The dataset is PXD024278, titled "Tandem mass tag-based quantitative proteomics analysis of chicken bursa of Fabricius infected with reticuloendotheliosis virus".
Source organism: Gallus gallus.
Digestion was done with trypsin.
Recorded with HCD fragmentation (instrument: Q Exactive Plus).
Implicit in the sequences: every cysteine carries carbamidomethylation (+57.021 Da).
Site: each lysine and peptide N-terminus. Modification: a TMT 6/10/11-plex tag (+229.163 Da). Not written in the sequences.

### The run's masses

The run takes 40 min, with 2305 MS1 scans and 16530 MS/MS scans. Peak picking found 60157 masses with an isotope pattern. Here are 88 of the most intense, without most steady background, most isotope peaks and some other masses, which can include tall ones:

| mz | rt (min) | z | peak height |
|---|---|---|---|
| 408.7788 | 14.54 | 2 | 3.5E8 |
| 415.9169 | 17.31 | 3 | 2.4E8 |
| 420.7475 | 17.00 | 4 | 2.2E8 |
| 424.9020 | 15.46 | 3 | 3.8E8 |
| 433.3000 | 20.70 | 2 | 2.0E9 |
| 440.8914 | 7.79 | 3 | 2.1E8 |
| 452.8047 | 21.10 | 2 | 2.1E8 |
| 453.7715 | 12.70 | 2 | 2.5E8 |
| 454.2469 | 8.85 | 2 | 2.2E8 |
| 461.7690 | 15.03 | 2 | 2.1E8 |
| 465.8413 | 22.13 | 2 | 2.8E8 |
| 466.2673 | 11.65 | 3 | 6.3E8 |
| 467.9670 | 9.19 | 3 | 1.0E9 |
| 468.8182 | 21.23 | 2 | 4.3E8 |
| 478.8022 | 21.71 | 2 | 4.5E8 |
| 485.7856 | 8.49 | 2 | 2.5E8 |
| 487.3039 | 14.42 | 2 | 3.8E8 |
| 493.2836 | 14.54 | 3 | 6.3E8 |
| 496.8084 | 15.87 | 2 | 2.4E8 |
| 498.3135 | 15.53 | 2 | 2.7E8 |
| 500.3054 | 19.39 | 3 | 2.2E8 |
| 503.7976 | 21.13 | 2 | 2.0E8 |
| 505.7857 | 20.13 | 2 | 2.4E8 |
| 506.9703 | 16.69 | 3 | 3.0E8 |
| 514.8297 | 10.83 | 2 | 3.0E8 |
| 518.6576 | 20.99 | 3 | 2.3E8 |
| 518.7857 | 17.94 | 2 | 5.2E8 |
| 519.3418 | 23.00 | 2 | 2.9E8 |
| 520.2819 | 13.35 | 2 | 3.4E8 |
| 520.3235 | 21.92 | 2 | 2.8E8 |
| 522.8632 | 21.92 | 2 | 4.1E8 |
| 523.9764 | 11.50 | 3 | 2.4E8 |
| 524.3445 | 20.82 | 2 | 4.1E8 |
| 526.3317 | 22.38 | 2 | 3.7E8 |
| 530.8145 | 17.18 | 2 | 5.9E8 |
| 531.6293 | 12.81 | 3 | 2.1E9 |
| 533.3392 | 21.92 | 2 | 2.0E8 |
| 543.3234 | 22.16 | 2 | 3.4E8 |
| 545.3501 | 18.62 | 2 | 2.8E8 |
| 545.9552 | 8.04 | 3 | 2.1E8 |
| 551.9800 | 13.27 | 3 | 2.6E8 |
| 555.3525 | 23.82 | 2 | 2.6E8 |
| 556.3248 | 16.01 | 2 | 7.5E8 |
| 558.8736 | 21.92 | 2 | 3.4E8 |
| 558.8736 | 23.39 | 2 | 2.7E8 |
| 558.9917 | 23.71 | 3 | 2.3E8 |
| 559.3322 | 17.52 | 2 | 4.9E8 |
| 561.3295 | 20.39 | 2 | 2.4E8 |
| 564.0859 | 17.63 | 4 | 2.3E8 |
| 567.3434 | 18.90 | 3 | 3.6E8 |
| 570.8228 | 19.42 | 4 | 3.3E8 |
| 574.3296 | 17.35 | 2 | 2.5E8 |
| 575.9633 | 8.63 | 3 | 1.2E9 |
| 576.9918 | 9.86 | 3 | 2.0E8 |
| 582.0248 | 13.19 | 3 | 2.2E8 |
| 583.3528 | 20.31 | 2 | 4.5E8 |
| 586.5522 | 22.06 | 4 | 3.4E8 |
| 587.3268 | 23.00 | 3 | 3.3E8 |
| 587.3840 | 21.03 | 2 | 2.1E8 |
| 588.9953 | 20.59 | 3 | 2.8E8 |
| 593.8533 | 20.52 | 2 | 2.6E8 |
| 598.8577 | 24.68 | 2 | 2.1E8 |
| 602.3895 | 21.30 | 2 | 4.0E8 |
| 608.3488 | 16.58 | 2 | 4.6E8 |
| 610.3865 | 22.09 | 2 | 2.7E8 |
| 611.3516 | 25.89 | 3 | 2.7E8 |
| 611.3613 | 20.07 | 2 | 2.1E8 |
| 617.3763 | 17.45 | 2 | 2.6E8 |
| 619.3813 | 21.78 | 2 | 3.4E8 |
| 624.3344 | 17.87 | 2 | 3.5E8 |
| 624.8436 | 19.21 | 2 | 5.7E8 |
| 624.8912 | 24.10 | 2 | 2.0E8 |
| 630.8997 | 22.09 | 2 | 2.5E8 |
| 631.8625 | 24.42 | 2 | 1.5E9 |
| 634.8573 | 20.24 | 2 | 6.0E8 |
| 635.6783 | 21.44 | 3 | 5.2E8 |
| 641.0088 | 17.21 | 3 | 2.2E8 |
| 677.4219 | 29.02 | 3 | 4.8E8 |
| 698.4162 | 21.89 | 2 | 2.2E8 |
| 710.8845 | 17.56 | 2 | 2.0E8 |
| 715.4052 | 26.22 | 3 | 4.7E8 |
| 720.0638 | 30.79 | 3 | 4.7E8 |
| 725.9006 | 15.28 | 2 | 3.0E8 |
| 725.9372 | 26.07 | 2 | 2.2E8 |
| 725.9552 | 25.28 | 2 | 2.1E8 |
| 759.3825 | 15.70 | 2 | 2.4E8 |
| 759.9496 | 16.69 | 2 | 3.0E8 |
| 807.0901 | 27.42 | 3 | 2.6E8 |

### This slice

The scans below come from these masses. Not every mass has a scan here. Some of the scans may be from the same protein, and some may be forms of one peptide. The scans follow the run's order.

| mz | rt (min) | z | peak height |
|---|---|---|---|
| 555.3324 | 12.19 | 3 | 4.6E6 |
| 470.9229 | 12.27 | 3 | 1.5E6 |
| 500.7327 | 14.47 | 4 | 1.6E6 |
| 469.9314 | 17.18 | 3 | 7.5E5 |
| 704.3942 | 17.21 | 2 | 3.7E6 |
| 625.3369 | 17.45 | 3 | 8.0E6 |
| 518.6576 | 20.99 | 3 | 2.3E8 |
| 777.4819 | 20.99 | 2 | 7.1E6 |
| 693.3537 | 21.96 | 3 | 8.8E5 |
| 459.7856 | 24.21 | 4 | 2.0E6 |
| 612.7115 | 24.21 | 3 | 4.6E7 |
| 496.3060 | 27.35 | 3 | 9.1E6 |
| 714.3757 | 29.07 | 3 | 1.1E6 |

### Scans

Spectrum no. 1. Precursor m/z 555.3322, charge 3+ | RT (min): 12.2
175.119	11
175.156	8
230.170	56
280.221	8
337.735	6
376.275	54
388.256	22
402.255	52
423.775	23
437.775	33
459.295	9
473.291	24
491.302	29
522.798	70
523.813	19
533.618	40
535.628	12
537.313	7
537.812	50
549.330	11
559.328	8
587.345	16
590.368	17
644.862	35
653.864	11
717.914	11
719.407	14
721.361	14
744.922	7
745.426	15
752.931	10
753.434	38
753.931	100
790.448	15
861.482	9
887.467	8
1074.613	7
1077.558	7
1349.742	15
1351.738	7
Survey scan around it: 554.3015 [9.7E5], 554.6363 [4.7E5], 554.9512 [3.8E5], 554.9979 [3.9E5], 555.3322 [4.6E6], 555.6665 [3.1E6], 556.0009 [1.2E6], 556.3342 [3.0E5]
Best match: KSEAAEVDK
Estimated probability: 0.99
Assigned peaks:
m/z 376.275: y1
m/z 491.302: y2
m/z 590.368: y3
m/z 719.407: y4
m/z 790.448: y5
m/z 861.482: y6
m/z 1077.558: y8
m/z 337.735: b2++
m/z 402.255: b3++
m/z 437.775: b4++
m/z 473.291: b5++
m/z 1074.613: b6
m/z 537.812: b6++
m/z 587.345: b7++
m/z 644.862: b8++
m/z 549.330: parent-H2O+++
m/z 230.170: whole tag

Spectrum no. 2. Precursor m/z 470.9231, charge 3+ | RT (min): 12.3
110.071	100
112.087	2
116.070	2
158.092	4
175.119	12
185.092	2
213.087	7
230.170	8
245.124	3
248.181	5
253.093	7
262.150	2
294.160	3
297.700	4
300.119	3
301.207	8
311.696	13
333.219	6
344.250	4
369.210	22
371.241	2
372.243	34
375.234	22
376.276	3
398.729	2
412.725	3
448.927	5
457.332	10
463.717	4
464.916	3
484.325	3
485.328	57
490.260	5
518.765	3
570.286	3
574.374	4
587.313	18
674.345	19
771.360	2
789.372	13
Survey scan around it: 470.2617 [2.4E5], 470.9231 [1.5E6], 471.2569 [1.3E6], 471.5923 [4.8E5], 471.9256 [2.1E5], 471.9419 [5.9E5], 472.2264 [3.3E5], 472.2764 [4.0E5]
Best match: AALHDSPDLSR
Estimated probability: 0.99
Assigned peaks:
m/z 175.119: y1
m/z 262.150: y2
m/z 375.234: y3
m/z 490.260: y4
m/z 587.313: y5
m/z 294.160: y5++
m/z 674.345: y6
m/z 789.372: y7
m/z 463.717: y8++
m/z 301.207: b1
m/z 372.243: b2
m/z 485.328: b3
m/z 311.696: b4++
m/z 369.210: b5++
m/z 412.725: b6++
m/z 518.765: b8++
m/z 158.092: y1-NH3
m/z 245.124: y2-NH3
m/z 570.286: y5-NH3
m/z 771.360: y7-H2O
m/z 344.250: a2
m/z 457.332: a3
m/z 464.916: parent-H2O+++
m/z 185.092: int SP
m/z 213.087: int PD
m/z 253.093: int HD
m/z 300.119: int DSP
m/z 110.071: H immonium
m/z 112.087: R-NH3 immonium
m/z 230.170: whole tag

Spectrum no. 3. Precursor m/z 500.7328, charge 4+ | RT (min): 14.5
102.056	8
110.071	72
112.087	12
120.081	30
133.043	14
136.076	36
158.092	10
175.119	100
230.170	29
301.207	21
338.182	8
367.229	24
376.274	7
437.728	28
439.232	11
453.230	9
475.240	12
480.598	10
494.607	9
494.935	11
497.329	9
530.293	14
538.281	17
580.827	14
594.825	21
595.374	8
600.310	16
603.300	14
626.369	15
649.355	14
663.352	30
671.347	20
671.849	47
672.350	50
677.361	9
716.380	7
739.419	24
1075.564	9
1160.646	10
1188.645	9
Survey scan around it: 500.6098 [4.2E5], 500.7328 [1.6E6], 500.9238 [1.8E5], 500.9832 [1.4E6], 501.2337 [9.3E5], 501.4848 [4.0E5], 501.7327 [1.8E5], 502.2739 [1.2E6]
Best match: HYFCESCALQHYR
Estimated probability: 0.99
Assigned peaks:
m/z 175.119: y1
m/z 338.182: y2
m/z 475.240: y3
m/z 603.300: y4
m/z 716.380: y5
m/z 367.229: b1
m/z 530.293: b2
m/z 677.361: b3
m/z 158.092: y1-NH3
m/z 102.056: E immonium
m/z 110.071: H immonium
m/z 112.087: R-NH3 immonium
m/z 120.081: F immonium
m/z 133.043: C(cam) immonium
m/z 136.076: Y immonium
m/z 230.170: whole tag

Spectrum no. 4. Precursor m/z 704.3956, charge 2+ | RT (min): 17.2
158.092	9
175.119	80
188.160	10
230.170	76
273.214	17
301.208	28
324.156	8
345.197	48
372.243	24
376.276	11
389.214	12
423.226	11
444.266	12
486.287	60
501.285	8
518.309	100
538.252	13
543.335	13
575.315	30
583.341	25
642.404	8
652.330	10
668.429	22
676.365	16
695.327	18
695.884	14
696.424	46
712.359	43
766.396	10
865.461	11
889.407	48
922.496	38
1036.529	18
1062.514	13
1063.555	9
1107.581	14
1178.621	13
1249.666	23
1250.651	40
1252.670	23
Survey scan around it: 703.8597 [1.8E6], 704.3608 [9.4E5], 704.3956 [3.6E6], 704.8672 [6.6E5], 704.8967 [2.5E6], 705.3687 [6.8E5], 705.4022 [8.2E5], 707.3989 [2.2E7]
Best match: AANPIPPEVDR
Estimated probability: 0.99
Assigned peaks:
m/z 175.119: y1
m/z 389.214: y3
m/z 712.359: y6
m/z 922.496: y8
m/z 1036.529: y9
m/z 1107.581: y10
m/z 301.208: b1
m/z 372.243: b2
m/z 486.287: b3
m/z 583.341: b4
m/z 696.424: b5
m/z 158.092: y1-NH3
m/z 695.327: y6-NH3
m/z 273.214: a1
m/z 668.429: a5
m/z 695.884: parent-NH3++
m/z 324.156: int PPE
m/z 423.226: int PPEV
m/z 538.252: int PPEVD
m/z 230.170: whole tag

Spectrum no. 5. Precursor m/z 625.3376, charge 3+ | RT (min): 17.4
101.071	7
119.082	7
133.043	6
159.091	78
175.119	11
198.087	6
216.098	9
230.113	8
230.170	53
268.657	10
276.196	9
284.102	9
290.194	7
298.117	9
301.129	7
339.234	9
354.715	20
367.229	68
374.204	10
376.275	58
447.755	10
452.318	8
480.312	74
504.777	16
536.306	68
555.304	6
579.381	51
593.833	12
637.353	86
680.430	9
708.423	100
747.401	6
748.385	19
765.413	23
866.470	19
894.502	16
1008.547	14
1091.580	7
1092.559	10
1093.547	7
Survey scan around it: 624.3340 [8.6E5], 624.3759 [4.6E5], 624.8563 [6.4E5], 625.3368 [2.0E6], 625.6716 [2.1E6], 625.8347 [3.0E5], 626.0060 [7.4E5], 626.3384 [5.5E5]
Best match: HIVEWNTQTCK
Estimated probability: 0.99
Assigned peaks:
m/z 376.275: y1
m/z 536.306: y2
m/z 268.657: y2++
m/z 637.353: y3
m/z 765.413: y4
m/z 367.229: b1
m/z 480.312: b2
m/z 579.381: b3
m/z 290.194: b3++
m/z 708.423: b4
m/z 354.715: b4++
m/z 894.502: b5
m/z 447.755: b5++
m/z 1008.547: b6
m/z 504.777: b6++
m/z 555.304: b7++
m/z 747.401: y4-H2O
m/z 748.385: y4-NH3
m/z 374.204: y4-H2O++
m/z 1091.580: b7-H2O
m/z 1092.559: b7-NH3
m/z 339.234: a1
m/z 452.318: a2
m/z 680.430: a4
m/z 198.087: int NT-H2O
m/z 216.098: int NT
m/z 230.113: int TQ
m/z 301.129: int WN
m/z 101.071: Q immonium
m/z 133.043: C(cam) immonium
m/z 159.091: W immonium
m/z 230.170: whole tag

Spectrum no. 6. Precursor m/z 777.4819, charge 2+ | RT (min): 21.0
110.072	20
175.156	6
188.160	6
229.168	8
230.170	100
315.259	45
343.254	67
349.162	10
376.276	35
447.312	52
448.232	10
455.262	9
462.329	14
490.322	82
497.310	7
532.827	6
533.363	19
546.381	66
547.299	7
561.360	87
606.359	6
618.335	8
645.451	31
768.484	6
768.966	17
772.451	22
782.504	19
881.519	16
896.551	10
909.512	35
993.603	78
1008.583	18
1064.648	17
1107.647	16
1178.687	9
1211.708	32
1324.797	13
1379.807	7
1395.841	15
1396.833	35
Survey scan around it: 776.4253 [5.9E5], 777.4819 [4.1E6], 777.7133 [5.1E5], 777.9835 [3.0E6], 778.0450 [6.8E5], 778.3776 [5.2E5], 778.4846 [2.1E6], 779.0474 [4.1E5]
Best match: IFAPNHVVAK
Estimated probability: 0.99
Assigned peaks:
m/z 376.276: y1
m/z 447.312: y2
m/z 546.381: y3
m/z 645.451: y4
m/z 782.504: y5
m/z 896.551: y6
m/z 993.603: y7
m/z 497.310: y7++
m/z 1064.648: y8
m/z 532.827: y8++
m/z 1211.708: y9
m/z 606.359: y9++
m/z 343.254: b1
m/z 490.322: b2
m/z 561.360: b3
m/z 772.451: b5
m/z 909.512: b6
m/z 455.262: b6++
m/z 1008.583: b7
m/z 1107.647: b8
m/z 1178.687: b9
m/z 315.259: a1
m/z 462.329: a2
m/z 533.363: a3
m/z 881.519: a6
m/z 768.966: parent-NH3++
m/z 349.162: int PNH
m/z 448.232: int PNHV
m/z 547.299: int PNHVV
m/z 618.335: int PNHVVA
m/z 110.072: H immonium
m/z 230.170: whole tag

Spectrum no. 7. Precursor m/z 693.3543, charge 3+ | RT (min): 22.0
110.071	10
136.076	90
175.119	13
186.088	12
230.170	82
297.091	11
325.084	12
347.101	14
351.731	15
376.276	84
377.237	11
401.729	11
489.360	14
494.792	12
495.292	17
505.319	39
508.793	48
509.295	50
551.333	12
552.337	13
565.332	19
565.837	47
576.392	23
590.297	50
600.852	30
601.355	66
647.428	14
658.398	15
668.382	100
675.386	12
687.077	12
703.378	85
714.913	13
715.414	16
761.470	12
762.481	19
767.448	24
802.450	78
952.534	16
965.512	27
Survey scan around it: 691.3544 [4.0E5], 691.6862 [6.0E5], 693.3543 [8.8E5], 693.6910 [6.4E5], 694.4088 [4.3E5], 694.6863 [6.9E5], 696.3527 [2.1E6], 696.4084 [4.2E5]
Best match: SSGEIVYCGQ(deam)VYEK
Estimated probability: 0.70
Runners-up: SSGEIVYCGQVYEK selected as M+1 (prob. 0.20)
Deamidation and a 13C precursor both add about 1 Da.
Assigned peaks (first sequence):
m/z 376.276: y1
m/z 505.319: y2
m/z 668.382: y3
m/z 767.448: y4
m/z 590.297: b4
m/z 703.378: b5
m/z 802.450: b6
m/z 965.512: b7
m/z 675.386: a5
m/z 347.101: int CGQ(deam)
m/z 136.076: Y immonium
m/z 230.170: whole tag

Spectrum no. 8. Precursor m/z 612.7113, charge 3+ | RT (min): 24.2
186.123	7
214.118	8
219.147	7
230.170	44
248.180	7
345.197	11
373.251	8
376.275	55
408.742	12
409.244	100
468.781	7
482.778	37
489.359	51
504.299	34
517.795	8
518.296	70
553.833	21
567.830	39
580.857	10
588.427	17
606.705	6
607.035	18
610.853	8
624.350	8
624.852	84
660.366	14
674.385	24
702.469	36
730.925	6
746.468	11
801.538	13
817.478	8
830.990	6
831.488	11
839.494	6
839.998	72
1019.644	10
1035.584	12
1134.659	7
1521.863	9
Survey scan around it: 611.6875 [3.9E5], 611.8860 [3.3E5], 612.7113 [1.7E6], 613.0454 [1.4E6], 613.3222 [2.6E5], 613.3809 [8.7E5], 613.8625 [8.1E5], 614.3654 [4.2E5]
Best match: DKDFAVNVIK
Estimated probability: 0.99
Assigned peaks:
m/z 376.275: y1
m/z 489.359: y2
m/z 588.427: y3
m/z 702.469: y4
m/z 801.538: y5
m/z 1019.644: y7
m/z 746.468: y9++
m/z 345.197: b1
m/z 817.478: b3
m/z 409.244: b3++
m/z 482.778: b4++
m/z 1035.584: b5
m/z 518.296: b5++
m/z 1134.659: b6
m/z 567.830: b6++
m/z 624.852: b7++
m/z 674.385: b8++
m/z 730.925: b9++
m/z 606.705: parent-H2O+++
m/z 607.035: parent-NH3+++
m/z 186.123: int VN-CO
m/z 214.118: int VN
m/z 230.170: whole tag

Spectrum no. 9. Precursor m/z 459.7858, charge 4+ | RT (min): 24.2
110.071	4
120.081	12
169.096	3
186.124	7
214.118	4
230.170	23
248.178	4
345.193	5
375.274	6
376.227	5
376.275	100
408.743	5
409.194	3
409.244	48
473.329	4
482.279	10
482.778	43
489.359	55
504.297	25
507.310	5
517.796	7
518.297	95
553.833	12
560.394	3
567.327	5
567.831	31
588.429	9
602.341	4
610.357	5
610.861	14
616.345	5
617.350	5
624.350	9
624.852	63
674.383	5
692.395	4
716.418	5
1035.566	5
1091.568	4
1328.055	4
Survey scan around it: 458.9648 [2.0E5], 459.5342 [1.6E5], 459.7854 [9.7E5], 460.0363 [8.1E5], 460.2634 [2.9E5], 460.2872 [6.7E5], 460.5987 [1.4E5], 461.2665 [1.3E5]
The same neutral mass as scan 8, at another charge and at about the same time. Shared peaks include scan 8's b4++, b5++, b6++, b7++, b8++, y1, y2 and y3.
Best match: DKDFAVNVIK
Estimated probability: 0.99
Assigned peaks:
m/z 376.275: y1
m/z 489.359: y2
m/z 588.429: y3
m/z 345.193: b1
m/z 409.244: b3++
m/z 482.778: b4++
m/z 518.297: b5++
m/z 567.831: b6++
m/z 624.852: b7++
m/z 674.383: b8++
m/z 616.345: b7-NH3++
m/z 186.124: int VN-CO
m/z 214.118: int VN
m/z 120.081: F immonium
m/z 230.170: whole tag

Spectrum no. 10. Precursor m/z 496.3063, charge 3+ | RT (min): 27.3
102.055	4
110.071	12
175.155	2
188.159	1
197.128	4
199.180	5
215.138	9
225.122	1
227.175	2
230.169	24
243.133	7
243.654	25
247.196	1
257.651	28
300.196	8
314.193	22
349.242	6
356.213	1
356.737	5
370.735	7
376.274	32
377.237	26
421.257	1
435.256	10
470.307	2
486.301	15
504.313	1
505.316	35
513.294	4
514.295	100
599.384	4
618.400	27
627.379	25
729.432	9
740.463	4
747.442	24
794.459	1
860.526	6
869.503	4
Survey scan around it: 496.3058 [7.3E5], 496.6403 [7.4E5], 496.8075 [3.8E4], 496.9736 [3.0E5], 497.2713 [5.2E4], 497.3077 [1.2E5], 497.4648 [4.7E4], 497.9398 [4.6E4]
Best match: FHLLELEK
Estimated probability: 0.99
Assigned peaks:
m/z 376.274: y1
m/z 505.316: y2
m/z 618.400: y3
m/z 747.442: y4
m/z 860.526: y5
m/z 377.237: b1
m/z 514.295: b2
m/z 257.651: b2++
m/z 627.379: b3
m/z 314.193: b3++
m/z 740.463: b4
m/z 370.735: b4++
m/z 869.503: b5
m/z 435.256: b5++
m/z 729.432: y4-H2O
m/z 349.242: a1
m/z 486.301: a2
m/z 599.384: a3
m/z 199.180: int LL-CO
m/z 215.138: int LE-CO
m/z 225.122: int LE-H2O
m/z 227.175: int LL
m/z 243.133: int LE
m/z 102.055: E immonium
m/z 110.071: H immonium
m/z 230.169: whole tag

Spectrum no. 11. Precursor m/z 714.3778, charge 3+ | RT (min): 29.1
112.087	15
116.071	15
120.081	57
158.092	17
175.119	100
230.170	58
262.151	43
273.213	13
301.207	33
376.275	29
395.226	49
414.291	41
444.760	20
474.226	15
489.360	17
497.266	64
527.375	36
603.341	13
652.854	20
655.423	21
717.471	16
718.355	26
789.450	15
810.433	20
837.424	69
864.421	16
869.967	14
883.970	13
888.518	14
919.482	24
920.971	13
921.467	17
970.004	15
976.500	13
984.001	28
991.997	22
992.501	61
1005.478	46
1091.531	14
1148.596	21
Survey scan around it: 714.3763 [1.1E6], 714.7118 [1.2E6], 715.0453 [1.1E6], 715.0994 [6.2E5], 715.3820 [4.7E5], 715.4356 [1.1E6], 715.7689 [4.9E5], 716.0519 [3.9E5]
Best match: AILQCAFDRPAFFAER
Estimated probability: 0.99
Assigned peaks:
m/z 175.119: y1
m/z 837.424: y7
m/z 497.266: y8++
m/z 864.421: y14++
m/z 920.971: y15++
m/z 301.207: b1
m/z 414.291: b2
m/z 527.375: b3
m/z 1148.596: b8
m/z 652.854: b9++
m/z 810.433: b12++
m/z 883.970: b13++
m/z 919.482: b14++
m/z 984.001: b15++
m/z 158.092: y1-NH3
m/z 976.500: y8-NH3
m/z 1091.531: y9-NH3
m/z 273.213: a1
m/z 112.087: R-NH3 immonium
m/z 120.081: F immonium
m/z 230.170: whole tag
m/z 921.467: y15++ isotope

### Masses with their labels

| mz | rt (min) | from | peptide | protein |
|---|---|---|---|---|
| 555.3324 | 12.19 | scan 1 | KSEAAEVDK | Small-subunit processome Utp12 domain-containing protein (Q5ZMH2) |
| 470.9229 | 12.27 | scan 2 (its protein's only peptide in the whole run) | AALHDSPDLSR | ITPKA (rests on one peptide) |
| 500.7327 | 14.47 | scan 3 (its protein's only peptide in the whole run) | HYFCESCALQHYR | RNF113B (rests on one peptide) |
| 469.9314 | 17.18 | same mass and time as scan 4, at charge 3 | AANPIPPEVDR | PPA1 |
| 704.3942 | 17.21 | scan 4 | AANPIPPEVDR | PPA1 |
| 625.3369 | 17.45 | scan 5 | HIVEWNTQTCK | Small-subunit processome Utp12 domain-containing protein (Q5ZMH2) |
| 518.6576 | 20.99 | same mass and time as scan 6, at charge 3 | IFAPNHVVAK | RPL18A |
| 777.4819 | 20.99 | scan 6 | IFAPNHVVAK | RPL18A |
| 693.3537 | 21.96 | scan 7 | SSGEIVYCGQ(deam)VYEK (uncertain) | RPL18A |
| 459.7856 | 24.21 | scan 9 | DKDFAVNVIK | PPA1 |
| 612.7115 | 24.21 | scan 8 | DKDFAVNVIK | PPA1 |
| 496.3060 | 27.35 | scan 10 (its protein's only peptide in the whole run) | FHLLELEK | MEIS2 (rests on one peptide) |
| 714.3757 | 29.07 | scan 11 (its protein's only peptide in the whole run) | AILQCAFDRPAFFAER | ANXA7 (rests on one peptide) |

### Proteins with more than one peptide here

- Scans 1 and 5: 2 peptides of Small-subunit processome Utp12 domain-containing protein (RCJMB04_2a19, Q5ZMH2). These scans cover residues 85-93 and 149-159 of its 661 residues.
- Scans 4, 8 and 9: 2 peptides of inorganic diphosphatase (PPA1, A0A8V0ZLD1). These scans cover residues 214-223 and 322-332 of its 339 residues.
- Scans 6 and 7: 2 peptides of 60S ribosomal protein L18a (RPL18A, F1NPD3). These scans cover residues 3-12 and 28-41 of its 147 residues.